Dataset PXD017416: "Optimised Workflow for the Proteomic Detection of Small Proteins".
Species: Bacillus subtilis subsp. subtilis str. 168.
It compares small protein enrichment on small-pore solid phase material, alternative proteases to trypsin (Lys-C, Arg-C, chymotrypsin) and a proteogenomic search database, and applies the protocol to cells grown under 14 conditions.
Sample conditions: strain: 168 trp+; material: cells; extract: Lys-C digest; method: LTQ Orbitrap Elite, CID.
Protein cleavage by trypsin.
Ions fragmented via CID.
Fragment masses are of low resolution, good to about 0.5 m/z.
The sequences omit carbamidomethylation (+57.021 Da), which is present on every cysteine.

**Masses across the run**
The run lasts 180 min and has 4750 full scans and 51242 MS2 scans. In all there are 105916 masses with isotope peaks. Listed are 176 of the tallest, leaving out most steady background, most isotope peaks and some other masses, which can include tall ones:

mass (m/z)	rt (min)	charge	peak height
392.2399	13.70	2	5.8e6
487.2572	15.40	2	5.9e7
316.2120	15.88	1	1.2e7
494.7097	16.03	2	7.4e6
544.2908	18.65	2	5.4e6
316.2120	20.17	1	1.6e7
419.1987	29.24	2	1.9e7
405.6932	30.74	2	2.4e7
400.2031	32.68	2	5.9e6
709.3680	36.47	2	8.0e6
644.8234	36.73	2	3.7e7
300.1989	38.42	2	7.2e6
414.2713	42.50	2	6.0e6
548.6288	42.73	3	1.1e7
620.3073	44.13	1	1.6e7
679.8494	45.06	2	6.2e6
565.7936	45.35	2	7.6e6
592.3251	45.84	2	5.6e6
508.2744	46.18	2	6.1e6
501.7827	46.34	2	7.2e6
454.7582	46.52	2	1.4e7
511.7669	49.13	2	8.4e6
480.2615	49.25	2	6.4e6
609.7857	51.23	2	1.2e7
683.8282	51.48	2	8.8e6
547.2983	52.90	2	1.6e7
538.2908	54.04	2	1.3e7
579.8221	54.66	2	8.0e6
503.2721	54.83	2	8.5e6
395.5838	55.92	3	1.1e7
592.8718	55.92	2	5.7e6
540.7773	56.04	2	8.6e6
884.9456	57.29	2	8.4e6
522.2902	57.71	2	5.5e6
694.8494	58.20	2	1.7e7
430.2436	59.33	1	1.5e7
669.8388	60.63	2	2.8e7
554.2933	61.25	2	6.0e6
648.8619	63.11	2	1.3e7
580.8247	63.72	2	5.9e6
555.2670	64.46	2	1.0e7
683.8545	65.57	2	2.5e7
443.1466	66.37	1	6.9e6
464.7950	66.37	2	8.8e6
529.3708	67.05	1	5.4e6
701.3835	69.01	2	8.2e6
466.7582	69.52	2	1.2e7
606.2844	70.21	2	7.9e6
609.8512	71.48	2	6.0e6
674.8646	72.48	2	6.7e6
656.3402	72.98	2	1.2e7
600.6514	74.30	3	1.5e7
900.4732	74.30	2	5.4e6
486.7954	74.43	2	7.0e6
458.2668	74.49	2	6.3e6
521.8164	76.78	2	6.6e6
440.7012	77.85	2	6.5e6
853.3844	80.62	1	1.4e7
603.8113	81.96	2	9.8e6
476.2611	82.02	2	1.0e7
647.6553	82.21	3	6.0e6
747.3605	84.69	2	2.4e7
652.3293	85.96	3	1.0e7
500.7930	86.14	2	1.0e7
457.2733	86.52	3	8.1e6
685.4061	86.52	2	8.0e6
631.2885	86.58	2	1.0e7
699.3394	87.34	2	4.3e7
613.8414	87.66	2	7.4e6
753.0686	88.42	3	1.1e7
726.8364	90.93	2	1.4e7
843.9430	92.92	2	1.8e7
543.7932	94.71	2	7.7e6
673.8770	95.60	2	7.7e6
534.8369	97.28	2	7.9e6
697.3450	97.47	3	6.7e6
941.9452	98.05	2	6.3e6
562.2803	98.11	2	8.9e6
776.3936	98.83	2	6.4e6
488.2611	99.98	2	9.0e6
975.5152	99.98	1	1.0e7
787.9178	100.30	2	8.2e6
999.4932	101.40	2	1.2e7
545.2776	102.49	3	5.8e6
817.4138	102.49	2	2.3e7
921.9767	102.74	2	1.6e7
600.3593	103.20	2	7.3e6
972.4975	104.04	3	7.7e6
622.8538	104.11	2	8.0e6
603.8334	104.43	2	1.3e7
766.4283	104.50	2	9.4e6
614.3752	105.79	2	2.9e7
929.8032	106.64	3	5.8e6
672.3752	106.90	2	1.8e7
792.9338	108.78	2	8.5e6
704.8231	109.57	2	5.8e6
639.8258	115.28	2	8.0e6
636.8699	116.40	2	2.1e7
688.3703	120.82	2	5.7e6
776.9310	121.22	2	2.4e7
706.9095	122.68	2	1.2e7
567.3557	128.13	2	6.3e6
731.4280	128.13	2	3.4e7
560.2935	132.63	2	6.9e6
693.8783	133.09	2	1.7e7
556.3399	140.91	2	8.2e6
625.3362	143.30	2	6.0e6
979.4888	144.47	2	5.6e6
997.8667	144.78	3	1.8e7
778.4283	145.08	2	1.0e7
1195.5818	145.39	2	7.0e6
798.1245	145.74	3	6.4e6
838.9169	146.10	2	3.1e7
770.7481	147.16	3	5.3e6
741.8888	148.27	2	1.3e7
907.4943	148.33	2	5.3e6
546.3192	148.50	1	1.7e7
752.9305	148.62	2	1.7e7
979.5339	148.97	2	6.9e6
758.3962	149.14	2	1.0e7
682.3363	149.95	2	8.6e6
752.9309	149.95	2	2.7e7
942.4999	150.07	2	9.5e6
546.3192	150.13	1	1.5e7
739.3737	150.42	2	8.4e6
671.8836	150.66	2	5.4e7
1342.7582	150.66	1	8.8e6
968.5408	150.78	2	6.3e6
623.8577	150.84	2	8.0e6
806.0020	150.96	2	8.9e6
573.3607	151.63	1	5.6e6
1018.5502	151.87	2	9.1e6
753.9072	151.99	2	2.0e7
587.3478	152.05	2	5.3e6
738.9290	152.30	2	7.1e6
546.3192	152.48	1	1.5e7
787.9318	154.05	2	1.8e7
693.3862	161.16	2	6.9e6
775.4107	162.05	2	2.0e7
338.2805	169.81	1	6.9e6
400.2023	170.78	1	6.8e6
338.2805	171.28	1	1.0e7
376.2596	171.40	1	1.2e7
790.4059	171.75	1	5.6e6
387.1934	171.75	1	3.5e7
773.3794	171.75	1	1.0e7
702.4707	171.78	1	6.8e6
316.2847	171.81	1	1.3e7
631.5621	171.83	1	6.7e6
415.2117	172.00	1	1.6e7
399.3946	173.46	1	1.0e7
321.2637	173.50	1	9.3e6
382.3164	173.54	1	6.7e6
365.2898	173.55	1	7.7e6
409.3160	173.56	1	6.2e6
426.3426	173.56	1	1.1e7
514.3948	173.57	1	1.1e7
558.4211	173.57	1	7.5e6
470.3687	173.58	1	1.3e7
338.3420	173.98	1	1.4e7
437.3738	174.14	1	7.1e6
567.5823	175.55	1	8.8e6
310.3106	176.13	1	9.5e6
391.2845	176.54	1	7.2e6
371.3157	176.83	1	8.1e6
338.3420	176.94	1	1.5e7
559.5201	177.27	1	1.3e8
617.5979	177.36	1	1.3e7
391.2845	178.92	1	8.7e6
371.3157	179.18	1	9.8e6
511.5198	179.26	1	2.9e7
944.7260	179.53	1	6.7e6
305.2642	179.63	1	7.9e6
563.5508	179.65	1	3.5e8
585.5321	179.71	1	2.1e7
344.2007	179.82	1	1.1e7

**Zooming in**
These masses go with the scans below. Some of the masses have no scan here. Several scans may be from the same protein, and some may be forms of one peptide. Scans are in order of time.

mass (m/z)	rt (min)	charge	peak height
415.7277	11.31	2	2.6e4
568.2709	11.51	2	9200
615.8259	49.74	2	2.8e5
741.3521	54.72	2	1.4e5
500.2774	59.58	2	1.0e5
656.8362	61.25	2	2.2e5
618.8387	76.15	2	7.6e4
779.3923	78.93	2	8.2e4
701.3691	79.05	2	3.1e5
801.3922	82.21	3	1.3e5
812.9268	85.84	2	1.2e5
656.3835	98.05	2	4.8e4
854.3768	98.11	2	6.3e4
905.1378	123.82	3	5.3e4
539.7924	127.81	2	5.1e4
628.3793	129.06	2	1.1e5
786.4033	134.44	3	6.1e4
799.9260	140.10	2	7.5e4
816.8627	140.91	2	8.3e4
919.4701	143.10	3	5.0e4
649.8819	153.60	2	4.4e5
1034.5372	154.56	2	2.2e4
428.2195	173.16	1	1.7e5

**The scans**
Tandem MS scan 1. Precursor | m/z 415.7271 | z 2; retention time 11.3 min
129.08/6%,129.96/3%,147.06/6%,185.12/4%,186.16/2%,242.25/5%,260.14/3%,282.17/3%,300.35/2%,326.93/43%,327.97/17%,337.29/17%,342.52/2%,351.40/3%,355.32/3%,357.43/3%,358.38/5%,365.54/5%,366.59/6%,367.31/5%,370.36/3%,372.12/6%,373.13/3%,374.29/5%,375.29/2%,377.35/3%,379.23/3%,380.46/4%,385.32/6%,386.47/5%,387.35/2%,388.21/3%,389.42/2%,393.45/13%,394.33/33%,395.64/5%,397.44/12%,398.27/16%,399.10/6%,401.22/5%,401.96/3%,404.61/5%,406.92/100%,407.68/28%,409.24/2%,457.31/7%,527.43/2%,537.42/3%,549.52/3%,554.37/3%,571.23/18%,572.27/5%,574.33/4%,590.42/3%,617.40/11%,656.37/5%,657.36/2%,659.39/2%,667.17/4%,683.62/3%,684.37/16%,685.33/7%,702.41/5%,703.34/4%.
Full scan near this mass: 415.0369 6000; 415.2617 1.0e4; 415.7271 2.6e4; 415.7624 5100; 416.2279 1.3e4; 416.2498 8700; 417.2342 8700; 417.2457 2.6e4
Peptide: (carb)-GRAENLK
ID confidence: likely
From: Intracellular proteinase inhibitor (ipi, P39804), if the peptide is right
Explained peaks:
- y1, 147.06
- y2, 260.14
- y3, 374.29
- precursor-H2O^2, 406.92
- b4, 457.31
- b5, 571.23
- b5 M+1, 572.27
- y5, 574.33
- b6, 684.37
- b6 M+1, 685.33

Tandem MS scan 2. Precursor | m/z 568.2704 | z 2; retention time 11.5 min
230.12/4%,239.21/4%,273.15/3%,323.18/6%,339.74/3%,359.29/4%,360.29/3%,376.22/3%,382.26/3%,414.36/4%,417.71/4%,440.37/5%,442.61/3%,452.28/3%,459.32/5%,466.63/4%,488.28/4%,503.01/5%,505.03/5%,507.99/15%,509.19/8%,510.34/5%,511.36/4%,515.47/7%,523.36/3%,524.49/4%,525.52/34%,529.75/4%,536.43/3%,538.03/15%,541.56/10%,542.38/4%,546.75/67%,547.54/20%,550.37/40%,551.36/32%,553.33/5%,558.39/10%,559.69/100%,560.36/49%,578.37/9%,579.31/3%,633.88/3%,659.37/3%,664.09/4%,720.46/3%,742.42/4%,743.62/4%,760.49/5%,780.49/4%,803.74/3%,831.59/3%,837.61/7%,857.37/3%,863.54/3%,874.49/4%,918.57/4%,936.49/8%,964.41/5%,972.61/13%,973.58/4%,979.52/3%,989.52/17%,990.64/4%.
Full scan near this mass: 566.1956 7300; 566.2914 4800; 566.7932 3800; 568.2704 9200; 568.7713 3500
Peptide: (carb)-RVGSDTTNDK
ID confidence: likely
From: Farnesyl diphosphate synthase (ispA, P54383), if the peptide is right
Explained peaks:
- y3-NH3, 359.29
- y3, 376.22
- y4-H2O, 459.32
- b5, 558.39
- precursor-H2O^2, 559.69
- y5, 578.37
- y5 M+1, 579.31
- b6, 659.37
- b7-H2O, 742.42
- b7, 760.49
- y7, 780.49
- b8, 874.49
- y9-H2O, 918.57
- y9, 936.49
- b9-NH3, 972.61
- b9-NH3 M+1, 973.58
- b9, 989.52
- b9 M+1, 990.64

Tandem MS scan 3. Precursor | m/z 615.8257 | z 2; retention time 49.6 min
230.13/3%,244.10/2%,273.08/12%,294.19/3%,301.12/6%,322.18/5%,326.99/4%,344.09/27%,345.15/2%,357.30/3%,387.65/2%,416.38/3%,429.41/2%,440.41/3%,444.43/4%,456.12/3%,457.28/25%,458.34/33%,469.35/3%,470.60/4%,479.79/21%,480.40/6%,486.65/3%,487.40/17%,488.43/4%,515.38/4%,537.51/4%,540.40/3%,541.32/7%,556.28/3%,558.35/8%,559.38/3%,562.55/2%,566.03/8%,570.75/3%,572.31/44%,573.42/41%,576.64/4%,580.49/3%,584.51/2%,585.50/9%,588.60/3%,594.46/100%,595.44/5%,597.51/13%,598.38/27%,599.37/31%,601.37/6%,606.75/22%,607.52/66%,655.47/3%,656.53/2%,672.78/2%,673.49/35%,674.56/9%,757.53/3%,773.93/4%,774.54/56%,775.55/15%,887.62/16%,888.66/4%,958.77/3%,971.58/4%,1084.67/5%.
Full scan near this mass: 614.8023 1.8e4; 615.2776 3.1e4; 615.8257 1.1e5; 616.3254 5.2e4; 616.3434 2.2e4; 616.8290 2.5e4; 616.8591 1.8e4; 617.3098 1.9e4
Peptide: (carb)-GGDALTGEARIK
ID confidence: probable
From: Thiamine-phosphate synthase (thiE, P39594)
Explained peaks:
- b3, 273.08
- b4, 344.09
- y3, 416.38
- y8^2, 444.43
- b5, 457.28
- y4-H2O, 469.35
- y9^2, 479.79
- y4, 487.40
- y4 M+1, 488.43
- y10^2, 537.51
- b6-H2O, 540.40
- b6, 558.35
- b6 M+1, 559.38
- y11^2, 566.03
- y5-H2O, 598.38
- precursor-H2O^2, 606.75
- y6-H2O, 655.47
- y6, 673.49
- y6 M+1, 674.56
- y7-NH3, 757.53
- y7, 774.54
- y7 M+1, 775.55
- y8, 887.62
- y8 M+1, 888.66
- y9, 958.77
- b10, 971.58
- b11, 1084.67

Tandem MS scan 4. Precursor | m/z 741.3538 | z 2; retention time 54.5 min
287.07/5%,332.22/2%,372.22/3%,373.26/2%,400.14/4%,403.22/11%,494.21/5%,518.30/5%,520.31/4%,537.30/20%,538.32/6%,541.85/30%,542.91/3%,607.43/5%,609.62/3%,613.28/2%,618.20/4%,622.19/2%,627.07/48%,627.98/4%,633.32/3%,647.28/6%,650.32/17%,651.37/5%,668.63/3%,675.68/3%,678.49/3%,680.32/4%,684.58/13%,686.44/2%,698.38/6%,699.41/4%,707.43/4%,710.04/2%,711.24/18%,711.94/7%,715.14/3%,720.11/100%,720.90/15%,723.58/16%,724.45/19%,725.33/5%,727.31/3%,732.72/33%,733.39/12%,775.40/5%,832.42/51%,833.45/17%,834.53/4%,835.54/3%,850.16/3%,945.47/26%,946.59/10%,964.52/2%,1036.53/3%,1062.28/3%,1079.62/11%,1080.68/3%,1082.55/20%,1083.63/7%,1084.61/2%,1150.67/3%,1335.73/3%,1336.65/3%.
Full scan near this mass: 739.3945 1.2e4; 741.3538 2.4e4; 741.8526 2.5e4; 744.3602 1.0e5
Peptide: (carb)-ADGIHIGQEDANAK
ID confidence: probable
From: Thiamine-phosphate synthase (thiE, P39594)
Explained peaks:
- b3, 287.07
- y3, 332.22
- a4, 372.22
- b4, 400.14
- y4, 403.22
- y5, 518.30
- b5, 537.30
- b5 M+1, 538.32
- y10^2, 541.85
- y12^2, 627.07
- y6, 647.28
- b6, 650.32
- b6 M+1, 651.37
- y13^2, 684.58
- b7, 707.43
- precursor-H2O^2, 732.72
- y7, 775.40
- y8, 832.42
- y8 M+1, 833.45
- y9, 945.47
- y9 M+1, 946.59
- b9, 964.52
- b10, 1079.62
- b10 M+1, 1080.68
- y10, 1082.55
- y10 M+1, 1083.63
- b11, 1150.67
- b13, 1335.73

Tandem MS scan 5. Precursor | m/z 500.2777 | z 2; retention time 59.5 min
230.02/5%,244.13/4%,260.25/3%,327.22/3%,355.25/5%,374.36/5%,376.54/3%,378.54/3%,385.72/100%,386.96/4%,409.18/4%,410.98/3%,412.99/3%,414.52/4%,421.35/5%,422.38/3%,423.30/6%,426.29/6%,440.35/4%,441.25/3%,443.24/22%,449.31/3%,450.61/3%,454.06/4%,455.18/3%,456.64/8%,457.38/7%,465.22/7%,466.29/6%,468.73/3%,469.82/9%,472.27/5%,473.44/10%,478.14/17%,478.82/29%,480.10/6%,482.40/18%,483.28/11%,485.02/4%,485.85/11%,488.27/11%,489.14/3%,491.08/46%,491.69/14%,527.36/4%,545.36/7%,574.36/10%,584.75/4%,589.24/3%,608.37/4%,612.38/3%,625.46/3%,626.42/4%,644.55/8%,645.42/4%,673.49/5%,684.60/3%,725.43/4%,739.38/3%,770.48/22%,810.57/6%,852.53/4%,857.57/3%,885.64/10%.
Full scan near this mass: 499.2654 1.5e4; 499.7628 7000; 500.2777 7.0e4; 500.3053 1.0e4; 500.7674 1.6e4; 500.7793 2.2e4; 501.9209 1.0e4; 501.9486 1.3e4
Peptide: (carb)-ADPVTVVQK
ID confidence: probable
From: Thiamine-phosphate synthase (thiE, P39594)
Explained peaks:
- b2, 230.02
- b3, 327.22
- y3, 374.36
- y7^2, 385.72
- b4, 426.29
- y8^2, 443.24
- y4, 473.44
- precursor-H2O^2, 491.08
- b5, 527.36
- y5, 574.36
- b6-H2O, 608.37
- b6, 626.42
- y6, 673.49
- b7, 725.43
- y7, 770.48
- y8, 885.64

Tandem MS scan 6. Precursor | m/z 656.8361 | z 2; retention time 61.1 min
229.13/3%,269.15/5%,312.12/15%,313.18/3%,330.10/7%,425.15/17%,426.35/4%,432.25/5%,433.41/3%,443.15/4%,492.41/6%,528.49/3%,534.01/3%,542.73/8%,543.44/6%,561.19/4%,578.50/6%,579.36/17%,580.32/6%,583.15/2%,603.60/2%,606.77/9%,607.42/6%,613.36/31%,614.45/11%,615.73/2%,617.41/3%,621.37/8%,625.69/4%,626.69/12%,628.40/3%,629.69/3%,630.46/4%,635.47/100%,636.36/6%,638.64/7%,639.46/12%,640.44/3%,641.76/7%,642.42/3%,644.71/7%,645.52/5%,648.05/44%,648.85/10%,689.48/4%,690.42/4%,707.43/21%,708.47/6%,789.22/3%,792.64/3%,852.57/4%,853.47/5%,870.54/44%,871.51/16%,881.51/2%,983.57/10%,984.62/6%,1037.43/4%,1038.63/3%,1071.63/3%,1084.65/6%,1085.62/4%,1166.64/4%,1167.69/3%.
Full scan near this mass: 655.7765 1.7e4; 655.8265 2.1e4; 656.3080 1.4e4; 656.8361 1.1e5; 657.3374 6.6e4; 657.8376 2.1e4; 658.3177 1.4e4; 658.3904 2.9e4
Peptide: (carb)-GGATLYQFREK
ID confidence: likely
From: Thiamine-phosphate synthase (thiE, P39594), if the peptide is right
Explained peaks:
- b3, 229.13
- b4-H2O, 312.12
- b4, 330.10
- b5-H2O, 425.15
- b5-H2O M+1, 426.35
- y3, 432.25
- y7^2, 492.41
- y8^2, 542.73
- y4, 579.36
- y4 M+1, 580.32
- y10^2, 606.77
- precursor-H2O^2, 648.05
- y5-H2O, 689.48
- y5, 707.43
- y5 M+1, 708.47
- y6-H2O, 852.57
- y6, 870.54
- y6 M+1, 871.51
- b8, 881.51
- y7, 983.57
- y7 M+1, 984.62
- y8, 1084.65
- y8 M+1, 1085.62
- b10, 1166.64
- b10 M+1, 1167.69

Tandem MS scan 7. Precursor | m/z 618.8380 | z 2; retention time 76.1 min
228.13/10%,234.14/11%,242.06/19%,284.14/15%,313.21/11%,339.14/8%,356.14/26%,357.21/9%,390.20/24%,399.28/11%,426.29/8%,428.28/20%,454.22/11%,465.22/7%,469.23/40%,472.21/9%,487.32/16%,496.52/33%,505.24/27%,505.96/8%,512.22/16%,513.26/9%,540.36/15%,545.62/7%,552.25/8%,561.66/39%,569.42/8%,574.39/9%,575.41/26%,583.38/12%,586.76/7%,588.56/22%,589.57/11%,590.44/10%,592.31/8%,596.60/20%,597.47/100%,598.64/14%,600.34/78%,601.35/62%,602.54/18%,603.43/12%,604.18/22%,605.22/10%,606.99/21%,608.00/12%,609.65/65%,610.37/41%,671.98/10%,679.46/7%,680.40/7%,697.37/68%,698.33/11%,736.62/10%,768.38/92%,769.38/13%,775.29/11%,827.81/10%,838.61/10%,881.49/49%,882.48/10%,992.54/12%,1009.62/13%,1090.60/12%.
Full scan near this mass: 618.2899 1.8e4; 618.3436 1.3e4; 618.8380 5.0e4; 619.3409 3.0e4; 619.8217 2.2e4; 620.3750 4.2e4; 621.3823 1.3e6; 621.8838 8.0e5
Peptide: (carb)-AIQLAGQIDHK
ID confidence: probable
From: Uncharacterized protein YaaN (yaaN, P37535)
Explained peaks:
- b2, 228.13
- y2, 284.14
- b3-NH3, 339.14
- b3, 356.14
- y3, 399.28
- b4, 469.23
- y9^2, 505.24
- y4, 512.22
- b5, 540.36
- y10^2, 561.66
- a6, 569.42
- b6, 597.47
- b6 M+1, 598.64
- precursor-H2O^2, 609.65
- y6-H2O, 679.46
- y6, 697.37
- y6 M+1, 698.33
- y7, 768.38
- y7 M+1, 769.38
- b8, 838.61
- y8, 881.49
- y8 M+1, 882.48
- y9-NH3, 992.54
- y9, 1009.62
- b10, 1090.60

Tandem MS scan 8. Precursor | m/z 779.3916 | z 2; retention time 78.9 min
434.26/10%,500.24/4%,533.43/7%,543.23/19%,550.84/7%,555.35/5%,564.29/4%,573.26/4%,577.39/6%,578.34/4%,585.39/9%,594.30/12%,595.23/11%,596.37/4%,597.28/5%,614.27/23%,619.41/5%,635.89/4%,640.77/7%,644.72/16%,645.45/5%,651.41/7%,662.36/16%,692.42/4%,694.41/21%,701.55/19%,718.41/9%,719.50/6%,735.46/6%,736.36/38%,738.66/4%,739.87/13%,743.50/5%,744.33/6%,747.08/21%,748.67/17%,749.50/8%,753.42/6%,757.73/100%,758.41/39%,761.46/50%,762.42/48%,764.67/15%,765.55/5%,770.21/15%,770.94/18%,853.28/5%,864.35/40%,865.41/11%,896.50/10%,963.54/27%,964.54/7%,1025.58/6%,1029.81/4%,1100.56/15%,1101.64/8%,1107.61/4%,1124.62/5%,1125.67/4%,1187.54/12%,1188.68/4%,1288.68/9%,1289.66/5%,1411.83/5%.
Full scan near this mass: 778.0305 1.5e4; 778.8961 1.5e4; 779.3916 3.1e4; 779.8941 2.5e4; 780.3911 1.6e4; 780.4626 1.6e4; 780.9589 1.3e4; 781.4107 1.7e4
Peptide: (carb)-LITSHVSDEVSAEK
ID confidence: probable
From: Farnesyl diphosphate synthase (ispA, P54383)
Explained peaks:
- y4, 434.26
- y5, 533.43
- y10^2, 550.84
- b5-H2O, 577.39
- y11-H2O^2, 585.39
- y11^2, 594.30
- y12^2, 644.72
- y6, 662.36
- b6, 694.41
- y13^2, 701.55
- a7, 753.42
- precursor-H2O^2, 770.21
- y8, 864.35
- y8 M+1, 865.41
- b8, 896.50
- y9, 963.54
- y9 M+1, 964.54
- b9, 1025.58
- y10, 1100.56
- y10 M+1, 1101.64
- b10, 1124.62
- b10 M+1, 1125.67
- y11, 1187.54
- y11 M+1, 1188.68
- y12, 1288.68
- y12 M+1, 1289.66
- b13, 1411.83

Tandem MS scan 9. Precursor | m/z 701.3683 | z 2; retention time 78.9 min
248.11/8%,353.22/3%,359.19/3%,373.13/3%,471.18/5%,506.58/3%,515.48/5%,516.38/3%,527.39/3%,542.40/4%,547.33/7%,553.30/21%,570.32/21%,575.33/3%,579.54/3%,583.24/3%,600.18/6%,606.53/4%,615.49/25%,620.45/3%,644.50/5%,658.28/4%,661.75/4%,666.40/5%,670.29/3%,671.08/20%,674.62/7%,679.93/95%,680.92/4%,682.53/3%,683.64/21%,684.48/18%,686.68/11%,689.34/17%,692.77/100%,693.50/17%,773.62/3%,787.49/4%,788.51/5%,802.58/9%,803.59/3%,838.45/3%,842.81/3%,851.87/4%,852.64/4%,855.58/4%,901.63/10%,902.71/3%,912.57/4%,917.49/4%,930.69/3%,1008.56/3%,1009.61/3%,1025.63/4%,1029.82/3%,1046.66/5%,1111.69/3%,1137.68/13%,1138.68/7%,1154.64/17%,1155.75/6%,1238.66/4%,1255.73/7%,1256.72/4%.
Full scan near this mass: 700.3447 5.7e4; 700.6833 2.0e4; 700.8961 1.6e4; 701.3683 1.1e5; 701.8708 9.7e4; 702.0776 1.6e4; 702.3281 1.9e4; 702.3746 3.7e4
Peptide: (carb)-EAEQVVRGLETK
ID confidence: probable
From: Methyl-accepting chemotaxis protein McpA (mcpA, P39214)
Explained peaks:
- y2, 248.11
- y3-H2O, 359.19
- b3, 373.13
- y9^2, 515.48
- y5, 547.33
- b5-NH3, 583.24
- b5, 600.18
- y11^2, 615.49
- precursor-H2O^2, 692.77
- y7, 802.58
- y7 M+1, 803.59
- b7-NH3, 838.45
- b7, 855.58
- y8, 901.63
- y8 M+1, 902.71
- b8, 912.57
- b9-NH3, 1008.56
- b9, 1025.63
- b10-NH3, 1137.68
- b10-NH3 M+1, 1138.68
- b10, 1154.64
- b10 M+1, 1155.75
- b11-NH3, 1238.66
- b11, 1255.73
- b11 M+1, 1256.72

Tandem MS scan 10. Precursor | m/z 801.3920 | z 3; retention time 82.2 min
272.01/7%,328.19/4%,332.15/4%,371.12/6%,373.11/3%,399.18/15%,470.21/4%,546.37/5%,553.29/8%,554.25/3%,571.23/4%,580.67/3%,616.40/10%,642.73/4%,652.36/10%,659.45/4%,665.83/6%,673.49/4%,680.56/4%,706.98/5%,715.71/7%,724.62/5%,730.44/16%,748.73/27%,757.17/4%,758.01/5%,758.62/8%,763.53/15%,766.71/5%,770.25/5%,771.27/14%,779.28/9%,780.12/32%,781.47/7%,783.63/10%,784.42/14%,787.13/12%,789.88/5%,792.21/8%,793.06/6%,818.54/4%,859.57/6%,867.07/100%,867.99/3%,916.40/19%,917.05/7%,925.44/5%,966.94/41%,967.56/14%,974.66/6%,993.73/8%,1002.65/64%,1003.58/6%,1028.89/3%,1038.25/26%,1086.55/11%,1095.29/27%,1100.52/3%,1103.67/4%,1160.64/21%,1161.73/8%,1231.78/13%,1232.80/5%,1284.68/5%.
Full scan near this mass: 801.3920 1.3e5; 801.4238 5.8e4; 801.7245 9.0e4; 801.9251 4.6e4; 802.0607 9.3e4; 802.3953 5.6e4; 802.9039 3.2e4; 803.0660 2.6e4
Peptide: (carb)-AVNAATVPHVDGYIDESTESRK
ID confidence: probable
From: Putative mannose-6-phosphate isomerase YvyI (yvyI, P39841)
Explained peaks:
- b3, 328.19
- b4, 399.18
- b5, 470.21
- b6-H2O, 553.29
- b6, 571.23
- y11^2, 642.73
- b7-H2O, 652.36
- y20^3, 730.44
- y21^3, 763.53
- y15^2, 867.07
- y16^2, 916.40
- y17^2, 966.94
- y18^2, 1002.65
- y19^2, 1038.25
- y20^2, 1095.29
- b11-H2O, 1100.52
- y11, 1284.68

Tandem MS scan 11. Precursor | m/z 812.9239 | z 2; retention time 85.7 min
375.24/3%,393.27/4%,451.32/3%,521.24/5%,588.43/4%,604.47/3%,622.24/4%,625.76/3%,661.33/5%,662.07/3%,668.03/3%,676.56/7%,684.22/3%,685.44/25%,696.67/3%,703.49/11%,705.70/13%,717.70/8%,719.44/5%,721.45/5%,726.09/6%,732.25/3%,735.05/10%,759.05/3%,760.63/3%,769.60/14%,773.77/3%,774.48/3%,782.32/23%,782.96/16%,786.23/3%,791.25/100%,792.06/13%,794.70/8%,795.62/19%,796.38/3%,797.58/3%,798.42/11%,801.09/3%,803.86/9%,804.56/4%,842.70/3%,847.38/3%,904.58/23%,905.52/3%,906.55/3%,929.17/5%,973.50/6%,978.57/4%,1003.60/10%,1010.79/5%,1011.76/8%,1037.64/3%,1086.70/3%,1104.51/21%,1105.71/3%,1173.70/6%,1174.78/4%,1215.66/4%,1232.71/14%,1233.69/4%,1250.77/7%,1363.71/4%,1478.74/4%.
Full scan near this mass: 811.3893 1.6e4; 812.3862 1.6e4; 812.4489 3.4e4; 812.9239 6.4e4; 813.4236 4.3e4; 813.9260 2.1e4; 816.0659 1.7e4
Peptide: (carb)-LVHQTVGQMNVIDK
ID confidence: probable
From: Methyl-accepting chemotaxis protein McpA (mcpA, P39214)
Explained peaks:
- b3, 393.27
- b4, 521.24
- y5, 588.43
- b5-H2O, 604.47
- y12^2, 685.44
- b6-H2O, 703.49
- y6, 719.44
- b6, 721.45
- y13^2, 735.05
- precursor-H2O^2, 803.86
- y8, 904.58
- y8 M+1, 905.52
- b8, 906.55
- y9, 1003.60
- b9, 1037.64
- y10-H2O, 1086.70
- y10, 1104.51
- y10 M+1, 1105.71
- y11-NH3, 1215.66
- y11, 1232.71
- b11, 1250.77
- b12, 1363.71
- b13, 1478.74

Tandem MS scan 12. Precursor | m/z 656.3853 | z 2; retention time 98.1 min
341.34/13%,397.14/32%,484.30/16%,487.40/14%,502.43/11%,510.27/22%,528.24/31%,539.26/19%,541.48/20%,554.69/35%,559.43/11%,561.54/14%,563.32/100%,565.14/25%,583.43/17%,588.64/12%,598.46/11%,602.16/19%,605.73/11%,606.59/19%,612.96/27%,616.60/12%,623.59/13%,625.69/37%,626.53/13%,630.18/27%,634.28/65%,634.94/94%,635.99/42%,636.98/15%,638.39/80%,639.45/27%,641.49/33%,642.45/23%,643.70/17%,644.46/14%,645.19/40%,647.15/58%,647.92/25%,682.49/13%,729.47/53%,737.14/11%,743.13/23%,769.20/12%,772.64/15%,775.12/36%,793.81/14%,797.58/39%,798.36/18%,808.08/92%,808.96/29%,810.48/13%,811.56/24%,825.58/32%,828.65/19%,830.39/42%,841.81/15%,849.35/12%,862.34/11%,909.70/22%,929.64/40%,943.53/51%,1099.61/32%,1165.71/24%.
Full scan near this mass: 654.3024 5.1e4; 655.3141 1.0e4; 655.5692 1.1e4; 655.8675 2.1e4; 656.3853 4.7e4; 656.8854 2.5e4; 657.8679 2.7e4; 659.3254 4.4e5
Peptide: ADPVTVVQK(carb)ALK
ID confidence: probable
From: Thiamine-phosphate synthase (thiE, P39594)
Explained peaks:
- b5, 484.30
- y4, 502.43
- y10^2, 563.32
- b6 or b11^2, 583.43
- y5, 630.18
- precursor-H2O^2, 647.15
- b7, 682.49
- y6, 729.47
- b8, 810.48
- y7-NH3, 811.56
- y7, 828.65
- y8, 929.64
- b11, 1165.71

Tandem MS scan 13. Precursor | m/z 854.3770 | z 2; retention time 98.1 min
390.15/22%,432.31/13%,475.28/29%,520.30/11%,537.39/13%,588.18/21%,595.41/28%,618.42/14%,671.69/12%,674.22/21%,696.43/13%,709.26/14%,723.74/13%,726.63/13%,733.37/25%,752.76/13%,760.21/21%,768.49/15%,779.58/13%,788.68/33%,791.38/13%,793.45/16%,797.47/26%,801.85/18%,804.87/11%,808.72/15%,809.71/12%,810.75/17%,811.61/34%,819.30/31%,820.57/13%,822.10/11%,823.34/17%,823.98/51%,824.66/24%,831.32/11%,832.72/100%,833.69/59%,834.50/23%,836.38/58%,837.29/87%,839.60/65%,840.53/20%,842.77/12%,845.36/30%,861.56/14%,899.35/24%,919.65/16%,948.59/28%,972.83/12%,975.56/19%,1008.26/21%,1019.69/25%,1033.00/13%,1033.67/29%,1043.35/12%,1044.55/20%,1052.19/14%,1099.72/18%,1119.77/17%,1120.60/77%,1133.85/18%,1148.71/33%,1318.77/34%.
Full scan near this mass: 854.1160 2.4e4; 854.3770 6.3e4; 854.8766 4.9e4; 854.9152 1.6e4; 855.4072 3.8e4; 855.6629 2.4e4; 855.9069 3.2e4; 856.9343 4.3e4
Peptide: (carb)-AGSTDISNWDDINEK
ID confidence: probable
From: Uncharacterized lipoprotein YerH (yerH, O34629)
Explained peaks:
- y3, 390.15
- b5, 475.28
- b6, 588.18
- y5, 618.42
- y6, 733.37
- y14^2, 797.47
- precursor-H2O^2, 845.36
- y7, 919.65
- b9, 975.56
- y8, 1033.67
- y9, 1120.60
- b12, 1318.77

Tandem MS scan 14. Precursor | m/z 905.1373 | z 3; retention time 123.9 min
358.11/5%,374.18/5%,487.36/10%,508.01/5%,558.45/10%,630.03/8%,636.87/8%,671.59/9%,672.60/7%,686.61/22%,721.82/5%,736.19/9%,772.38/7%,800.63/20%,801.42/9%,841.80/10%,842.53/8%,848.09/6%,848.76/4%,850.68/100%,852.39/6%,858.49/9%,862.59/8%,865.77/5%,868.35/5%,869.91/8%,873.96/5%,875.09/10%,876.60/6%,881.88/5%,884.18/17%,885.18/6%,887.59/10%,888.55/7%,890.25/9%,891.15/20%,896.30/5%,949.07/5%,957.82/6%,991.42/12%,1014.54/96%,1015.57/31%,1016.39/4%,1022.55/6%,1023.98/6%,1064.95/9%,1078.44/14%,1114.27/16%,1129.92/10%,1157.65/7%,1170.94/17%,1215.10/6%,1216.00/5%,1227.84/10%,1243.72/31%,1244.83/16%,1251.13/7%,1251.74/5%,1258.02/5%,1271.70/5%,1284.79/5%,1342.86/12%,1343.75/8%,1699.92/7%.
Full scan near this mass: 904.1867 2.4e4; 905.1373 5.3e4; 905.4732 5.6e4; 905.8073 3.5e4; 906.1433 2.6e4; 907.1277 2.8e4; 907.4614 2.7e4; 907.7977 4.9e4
Peptide: AQAACREAGVPFIVNDDVELALNLK
ID confidence: confident
From: Thiamine-phosphate synthase (thiE, P39594)
Explained peaks:
- y3, 374.18
- y4, 487.36
- y5, 558.45
- b12^2, 630.03
- y6, 671.59
- b13^2, 686.61
- b14^2, 736.19
- y7, 800.63
- y15^2 or b16^2, 850.68
- b8, 858.49
- a9, 887.59
- y16-H2O^2, 891.15
- b18^2, 957.82
- y9 or b10, 1014.54
- b20^2, 1078.44
- b21^2, 1114.27
- y10, 1129.92
- b22^2, 1170.94
- b23^2, 1227.84
- y11, 1243.72
- y11 M+1, 1244.83
- y23^2, 1258.02
- y12, 1342.86
- y12 M+1, 1343.75

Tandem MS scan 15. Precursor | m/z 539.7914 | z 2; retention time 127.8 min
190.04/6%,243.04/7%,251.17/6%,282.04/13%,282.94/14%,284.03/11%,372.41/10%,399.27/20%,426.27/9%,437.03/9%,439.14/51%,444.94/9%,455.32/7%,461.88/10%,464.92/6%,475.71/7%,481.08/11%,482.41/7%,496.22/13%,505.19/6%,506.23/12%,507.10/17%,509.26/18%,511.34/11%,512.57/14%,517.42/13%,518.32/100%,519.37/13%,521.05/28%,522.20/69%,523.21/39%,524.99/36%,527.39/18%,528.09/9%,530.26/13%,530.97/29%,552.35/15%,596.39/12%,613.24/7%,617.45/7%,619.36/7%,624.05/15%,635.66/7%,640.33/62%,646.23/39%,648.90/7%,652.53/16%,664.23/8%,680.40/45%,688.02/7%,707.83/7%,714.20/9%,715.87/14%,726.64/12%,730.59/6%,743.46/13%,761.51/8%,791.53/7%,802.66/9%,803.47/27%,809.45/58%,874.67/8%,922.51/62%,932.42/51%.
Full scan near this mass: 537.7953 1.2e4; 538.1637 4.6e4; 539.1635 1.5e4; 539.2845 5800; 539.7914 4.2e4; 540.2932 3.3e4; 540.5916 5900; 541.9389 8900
Peptide: (carb)-LLEQLYEK
ID confidence: probable
From: Uncharacterized protein YaaN (yaaN, P37535)
Explained peaks:
- b3, 399.27
- y3, 439.14
- y7^2, 461.88
- b4-H2O, 509.26
- b4, 527.39
- precursor-H2O^2, 530.97
- y4, 552.35
- b5, 640.33
- y5, 680.40
- y6-H2O, 791.53
- b6, 803.47
- y6, 809.45
- y7, 922.51
- b7, 932.42

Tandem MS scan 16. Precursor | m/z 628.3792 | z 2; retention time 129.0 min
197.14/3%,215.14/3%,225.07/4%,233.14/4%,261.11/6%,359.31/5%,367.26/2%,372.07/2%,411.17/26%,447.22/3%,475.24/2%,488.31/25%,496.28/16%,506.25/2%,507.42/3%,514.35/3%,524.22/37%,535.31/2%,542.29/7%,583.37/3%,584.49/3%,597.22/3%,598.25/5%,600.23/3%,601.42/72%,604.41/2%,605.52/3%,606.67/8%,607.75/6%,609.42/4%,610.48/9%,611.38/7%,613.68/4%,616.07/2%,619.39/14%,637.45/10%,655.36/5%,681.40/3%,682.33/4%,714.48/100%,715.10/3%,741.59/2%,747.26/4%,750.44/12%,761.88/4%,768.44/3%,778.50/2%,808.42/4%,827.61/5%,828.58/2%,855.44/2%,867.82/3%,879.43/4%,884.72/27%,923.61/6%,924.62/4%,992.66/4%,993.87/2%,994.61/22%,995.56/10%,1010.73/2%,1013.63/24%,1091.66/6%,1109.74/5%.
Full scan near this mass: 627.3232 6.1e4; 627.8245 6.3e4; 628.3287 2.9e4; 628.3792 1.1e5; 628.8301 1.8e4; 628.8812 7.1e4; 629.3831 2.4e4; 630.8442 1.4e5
Peptide: EIEGLIIEIVK
ID confidence: confident
From: Methyl-accepting chemotaxis protein McpA (mcpA, P39214)
Explained peaks:
- a2, 215.14
- b2-H2O, 225.07
- y3, 359.31
- b4-H2O, 411.17
- y4, 488.31
- y9^2, 507.42
- a5, 514.35
- b5-H2O, 524.22
- b5, 542.29
- y5-H2O, 583.37
- y5-NH3, 584.49
- y5, 601.42
- precursor-H2O^2, 619.39
- b6-H2O, 637.45
- b6, 655.36
- y6, 714.48
- b7-H2O, 750.44
- b7, 768.44
- y7, 827.61
- y7 M+1, 828.58
- b8-H2O, 879.43
- y8, 884.72
- b9-H2O, 992.66
- b9, 1010.73
- y9, 1013.63
- b10-H2O, 1091.66

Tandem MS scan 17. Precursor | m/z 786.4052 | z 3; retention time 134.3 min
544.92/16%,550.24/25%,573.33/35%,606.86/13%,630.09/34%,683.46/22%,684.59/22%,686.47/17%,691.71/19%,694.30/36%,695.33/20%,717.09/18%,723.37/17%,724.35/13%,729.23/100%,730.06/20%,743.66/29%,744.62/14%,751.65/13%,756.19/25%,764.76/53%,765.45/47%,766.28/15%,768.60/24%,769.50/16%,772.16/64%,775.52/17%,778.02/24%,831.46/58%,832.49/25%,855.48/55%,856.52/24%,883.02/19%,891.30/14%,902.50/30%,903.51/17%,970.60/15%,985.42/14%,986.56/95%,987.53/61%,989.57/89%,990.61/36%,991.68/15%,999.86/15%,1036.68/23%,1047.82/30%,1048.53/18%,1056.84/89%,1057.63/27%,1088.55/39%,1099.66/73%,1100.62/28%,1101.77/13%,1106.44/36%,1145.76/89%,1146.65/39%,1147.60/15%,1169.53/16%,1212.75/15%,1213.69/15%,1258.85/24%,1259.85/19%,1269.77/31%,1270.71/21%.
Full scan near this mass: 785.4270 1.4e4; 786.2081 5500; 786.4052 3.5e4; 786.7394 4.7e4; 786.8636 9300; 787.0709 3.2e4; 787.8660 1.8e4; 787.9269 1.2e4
Peptide: (carb)-EVRAAIGDMILGVSAHTMSEVK
ID confidence: possible
From: Thiamine-phosphate synthase (thiE, P39594), if the peptide is right
Explained peaks:
- y10^2, 544.92
- y11^2, 573.33
- b11^2, 606.86
- y12^2, 630.09
- b6, 683.46
- y13^2, 686.47
- y6, 694.30
- y6 M+1, 695.33
- y7, 831.46
- b8, 855.48
- b8 M+1, 856.52
- b17^2, 883.02
- y8, 902.50
- y8 M+1, 903.51
- b9, 986.56
- b9 M+1, 987.53
- y9, 989.57
- y9 M+1, 990.61
- b20^2, 1056.84
- y10, 1088.55
- b10, 1099.66
- b10 M+1, 1100.62
- b21^2, 1106.44
- y11, 1145.76
- y11 M+1, 1146.65
- b11, 1212.75
- y12, 1258.85
- y12 M+1, 1259.85
- b12, 1269.77
- b12 M+1, 1270.71

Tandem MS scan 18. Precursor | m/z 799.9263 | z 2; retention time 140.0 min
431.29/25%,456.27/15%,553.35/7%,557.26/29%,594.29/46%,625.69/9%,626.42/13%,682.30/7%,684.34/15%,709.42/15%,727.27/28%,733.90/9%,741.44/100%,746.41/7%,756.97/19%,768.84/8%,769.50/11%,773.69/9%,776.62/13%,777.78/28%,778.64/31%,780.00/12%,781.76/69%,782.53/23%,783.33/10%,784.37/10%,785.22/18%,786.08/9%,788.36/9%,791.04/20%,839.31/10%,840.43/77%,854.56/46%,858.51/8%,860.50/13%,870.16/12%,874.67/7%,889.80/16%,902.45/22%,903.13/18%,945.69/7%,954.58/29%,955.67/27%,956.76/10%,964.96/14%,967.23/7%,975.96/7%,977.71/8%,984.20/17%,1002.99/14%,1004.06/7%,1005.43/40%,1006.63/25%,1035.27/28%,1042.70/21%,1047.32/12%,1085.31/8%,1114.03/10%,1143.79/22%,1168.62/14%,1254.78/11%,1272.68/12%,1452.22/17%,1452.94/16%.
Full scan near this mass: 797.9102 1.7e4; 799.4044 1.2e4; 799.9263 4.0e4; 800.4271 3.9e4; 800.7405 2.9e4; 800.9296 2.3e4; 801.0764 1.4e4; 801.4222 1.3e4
Peptide: (carb)-AVLETSTLFYGGGIK
ID confidence: probable
From: Heptaprenylglyceryl phosphate synthase (pcrB, O34790)
Explained peaks:
- y5, 431.29
- b4, 456.27
- b5, 557.26
- y6, 594.29
- b6-H2O, 626.42
- b7-H2O, 727.27
- y7, 741.44
- precursor-H2O^2, 791.04
- b8-H2O, 840.43
- y8, 854.56
- b8, 858.51
- a9, 977.71
- b9, 1005.43
- y10, 1042.70
- y11, 1143.79
- b10, 1168.62
- y12, 1272.68
- b14, 1452.94

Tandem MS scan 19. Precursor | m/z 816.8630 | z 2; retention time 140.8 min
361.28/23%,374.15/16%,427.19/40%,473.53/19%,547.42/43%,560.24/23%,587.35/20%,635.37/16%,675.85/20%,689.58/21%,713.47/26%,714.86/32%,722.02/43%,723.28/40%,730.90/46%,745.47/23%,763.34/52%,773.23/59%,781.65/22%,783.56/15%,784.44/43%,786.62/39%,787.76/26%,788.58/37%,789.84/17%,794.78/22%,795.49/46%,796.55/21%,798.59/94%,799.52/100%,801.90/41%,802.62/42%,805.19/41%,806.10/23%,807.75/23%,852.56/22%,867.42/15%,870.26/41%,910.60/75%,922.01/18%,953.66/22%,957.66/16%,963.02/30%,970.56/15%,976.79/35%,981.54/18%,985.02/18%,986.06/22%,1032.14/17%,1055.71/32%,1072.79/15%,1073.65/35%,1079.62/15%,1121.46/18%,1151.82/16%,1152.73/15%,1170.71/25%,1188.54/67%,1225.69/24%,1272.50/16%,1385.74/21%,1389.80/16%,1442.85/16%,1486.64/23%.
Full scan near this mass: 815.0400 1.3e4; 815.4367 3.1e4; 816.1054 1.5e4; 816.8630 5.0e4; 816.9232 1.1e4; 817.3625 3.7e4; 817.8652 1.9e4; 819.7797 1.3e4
Peptide: (carb)-ENSADYFSEWLTK
ID confidence: probable
From: Methyl-accepting chemotaxis protein McpA (mcpA, P39214)
Explained peaks:
- y3, 361.28
- b3, 374.15
- b4-H2O, 427.19
- y4, 547.42
- b5, 560.24
- b6, 723.28
- y12^2, 730.90
- y6-H2O, 745.47
- y6, 763.34
- precursor-H2O^2, 807.75
- b7, 870.26
- y7, 910.60
- y8, 1073.65
- y9, 1188.54
- b10, 1272.50
- b11, 1385.74
- b12, 1486.64

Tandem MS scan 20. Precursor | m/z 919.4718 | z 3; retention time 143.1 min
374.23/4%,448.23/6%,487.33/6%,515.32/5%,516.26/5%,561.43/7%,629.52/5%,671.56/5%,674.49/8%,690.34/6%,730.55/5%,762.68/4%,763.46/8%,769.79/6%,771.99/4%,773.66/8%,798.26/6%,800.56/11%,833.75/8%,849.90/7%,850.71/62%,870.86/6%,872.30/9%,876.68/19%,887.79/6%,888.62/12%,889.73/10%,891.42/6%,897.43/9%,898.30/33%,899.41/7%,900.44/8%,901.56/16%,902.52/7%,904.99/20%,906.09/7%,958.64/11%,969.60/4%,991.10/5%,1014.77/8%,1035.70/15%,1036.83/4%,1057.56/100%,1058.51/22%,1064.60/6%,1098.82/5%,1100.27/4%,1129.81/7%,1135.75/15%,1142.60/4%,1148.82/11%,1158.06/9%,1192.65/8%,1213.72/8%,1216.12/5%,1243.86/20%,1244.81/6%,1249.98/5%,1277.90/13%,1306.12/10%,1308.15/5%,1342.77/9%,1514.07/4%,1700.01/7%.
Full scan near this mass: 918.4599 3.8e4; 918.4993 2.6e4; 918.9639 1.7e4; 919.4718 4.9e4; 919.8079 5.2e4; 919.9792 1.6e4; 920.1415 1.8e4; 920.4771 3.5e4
Compared with scan 14, the neutral mass is about 43.00 Da heavier. The peaks in common include scan 14's y3, y4, y6, y7, y10, y11 and y12. Shifted by that mass, divided by the ion's charge: that scan's b8 to 901.56, b20^2 to 1100.27, b21^2 to 1135.75.
Peptide: (carb)-AQAACREAGVPFIVNDDVELALNLK
ID confidence: likely
From: Thiamine-phosphate synthase (thiE, P39594), if the peptide is right
Explained peaks:
- y3, 374.23
- y4, 487.33
- y6, 671.56
- y7, 800.56
- y15^2, 850.71
- b16^2, 872.30
- y16^2, 900.44
- b8, 901.56
- b8 M+1, 902.52
- b9, 958.64
- y9, 1014.77
- b10, 1057.56
- b10 M+1, 1058.51
- b20^2, 1100.27
- y10, 1129.81
- b21^2, 1135.75
- y11, 1243.86
- y11 M+1, 1244.81
- b24^2, 1306.12
- y12, 1342.77
- b14, 1514.07
- y15, 1700.01

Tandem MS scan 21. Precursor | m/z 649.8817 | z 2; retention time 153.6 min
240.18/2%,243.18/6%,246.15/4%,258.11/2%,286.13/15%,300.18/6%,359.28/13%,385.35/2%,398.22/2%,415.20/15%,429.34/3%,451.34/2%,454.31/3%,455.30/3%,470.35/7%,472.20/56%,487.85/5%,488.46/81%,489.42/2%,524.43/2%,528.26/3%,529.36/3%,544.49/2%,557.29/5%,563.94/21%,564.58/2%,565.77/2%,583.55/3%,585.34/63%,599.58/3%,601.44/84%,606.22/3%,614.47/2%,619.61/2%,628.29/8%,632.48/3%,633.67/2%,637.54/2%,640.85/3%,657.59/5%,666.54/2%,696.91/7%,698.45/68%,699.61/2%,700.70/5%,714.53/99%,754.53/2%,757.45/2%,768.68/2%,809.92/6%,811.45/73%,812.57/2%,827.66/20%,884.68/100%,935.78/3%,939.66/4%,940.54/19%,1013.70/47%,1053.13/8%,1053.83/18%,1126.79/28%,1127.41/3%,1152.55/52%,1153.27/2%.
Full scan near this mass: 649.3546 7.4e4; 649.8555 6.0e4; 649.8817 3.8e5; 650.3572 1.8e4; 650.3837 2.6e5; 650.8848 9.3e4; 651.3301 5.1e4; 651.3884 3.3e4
Against scan 16, the neutral mass is about 43.01 Da heavier. Recurring here: that scan's y3, y4, y5, y6, y7, y8 and y9. Shifted by that mass: that scan's b5 to 585.34, b6 to 698.45, b7 to 811.45, b9 to 1053.83.
Peptide: (carb)-EIEGLIIEIVK
ID confidence: probable
From: Methyl-accepting chemotaxis protein McpA (mcpA, P39214)
Explained peaks:
- y2, 246.15
- a2, 258.11
- b2, 286.13
- y3, 359.28
- b3, 415.20
- b4-H2O, 454.31
- y4-H2O, 470.35
- b4, 472.20
- y4, 488.46
- y4 M+1, 489.42
- a5, 557.29
- y10^2, 563.94
- b5, 585.34
- y5, 601.44
- b6, 698.45
- b6 M+1, 699.61
- y6, 714.53
- b7, 811.45
- b7 M+1, 812.57
- y7, 827.66
- y8, 884.68
- b8, 940.54
- y9, 1013.70
- b9, 1053.83
- y10, 1126.79

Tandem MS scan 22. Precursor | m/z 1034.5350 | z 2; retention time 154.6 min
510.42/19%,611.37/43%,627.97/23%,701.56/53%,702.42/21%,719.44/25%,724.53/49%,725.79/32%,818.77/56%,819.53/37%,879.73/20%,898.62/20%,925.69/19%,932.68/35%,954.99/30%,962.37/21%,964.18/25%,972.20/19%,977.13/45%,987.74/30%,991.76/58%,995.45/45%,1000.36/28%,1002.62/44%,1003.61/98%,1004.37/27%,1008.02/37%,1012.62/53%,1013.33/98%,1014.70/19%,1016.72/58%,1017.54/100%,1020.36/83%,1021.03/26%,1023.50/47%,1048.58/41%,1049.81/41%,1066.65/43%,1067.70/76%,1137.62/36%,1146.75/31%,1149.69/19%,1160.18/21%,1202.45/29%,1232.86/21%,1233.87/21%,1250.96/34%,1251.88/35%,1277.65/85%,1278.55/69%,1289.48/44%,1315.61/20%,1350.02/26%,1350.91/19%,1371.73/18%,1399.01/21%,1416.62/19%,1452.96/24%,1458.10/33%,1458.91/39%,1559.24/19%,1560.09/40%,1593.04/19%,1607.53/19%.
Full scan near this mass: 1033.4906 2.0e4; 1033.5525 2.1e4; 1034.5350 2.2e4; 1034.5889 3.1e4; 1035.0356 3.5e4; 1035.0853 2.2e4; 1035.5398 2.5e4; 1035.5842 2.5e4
Peptide: (carb)-VFGEATAVLAGDGLLTESFK
ID confidence: possible
From: Farnesyl diphosphate synthase (ispA, P54383), if the peptide is right
Explained peaks:
- y4, 510.42
- y5, 611.37
- b7, 719.44
- y6, 724.53
- b10, 1002.62
- y10, 1066.65
- y11, 1137.62
- y16, 1593.04

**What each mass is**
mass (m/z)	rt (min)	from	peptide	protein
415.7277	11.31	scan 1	(carb)-GRAENLK (uncertain)	ipi, if the peptide is right
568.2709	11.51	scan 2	(carb)-RVGSDTTNDK (uncertain)	ispA, if the peptide is right
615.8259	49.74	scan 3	(carb)-GGDALTGEARIK	thiE
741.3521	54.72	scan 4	(carb)-ADGIHIGQEDANAK	thiE
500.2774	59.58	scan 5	(carb)-ADPVTVVQK	thiE
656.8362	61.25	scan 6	(carb)-GGATLYQFREK (uncertain)	thiE, if the peptide is right
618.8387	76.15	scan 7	(carb)-AIQLAGQIDHK	yaaN
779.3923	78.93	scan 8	(carb)-LITSHVSDEVSAEK	ispA
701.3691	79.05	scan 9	(carb)-EAEQVVRGLETK	mcpA
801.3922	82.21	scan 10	(carb)-AVNAATVPHVDGYIDESTESRK	yvyI
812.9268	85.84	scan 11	(carb)-LVHQTVGQMNVIDK	mcpA
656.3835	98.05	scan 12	ADPVTVVQK(carb)ALK	thiE
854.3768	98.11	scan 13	(carb)-AGSTDISNWDDINEK	yerH
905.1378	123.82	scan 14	AQAACREAGVPFIVNDDVELALNLK	thiE
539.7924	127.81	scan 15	(carb)-LLEQLYEK	yaaN
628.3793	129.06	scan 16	EIEGLIIEIVK	mcpA
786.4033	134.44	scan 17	(carb)-EVRAAIGDMILGVSAHTMSEVK (uncertain)	thiE, if the peptide is right
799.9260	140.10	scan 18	(carb)-AVLETSTLFYGGGIK	pcrB
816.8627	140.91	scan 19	(carb)-ENSADYFSEWLTK	mcpA
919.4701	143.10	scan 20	(carb)-AQAACREAGVPFIVNDDVELALNLK (uncertain)	thiE, if the peptide is right
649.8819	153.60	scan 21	(carb)-EIEGLIIEIVK	mcpA
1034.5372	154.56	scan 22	(carb)-VFGEATAVLAGDGLLTESFK (only a guess)	ispA, if the peptide is right
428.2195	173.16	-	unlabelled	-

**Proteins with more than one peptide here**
- Scans 3, 4, 5, 12 and 14: 5 peptides of Thiamine-phosphate synthase (thiE, P39594). These scans cover residues 26-37, 49-60 and 65-103 of its 222 residues. Scans 6, 17 and 20 may belong here too.
- Scans 7 and 15: 2 peptides of Uncharacterized protein YaaN (yaaN, P37535). These scans cover residues 51-61 and 168-175 of its 386 residues.
- Scans 9, 11, 16, 19 and 21: 4 peptides of Methyl-accepting chemotaxis protein McpA (mcpA, P39214). These scans cover residues 71-83, 444-457, 461-472 and 531-541 of its 661 residues.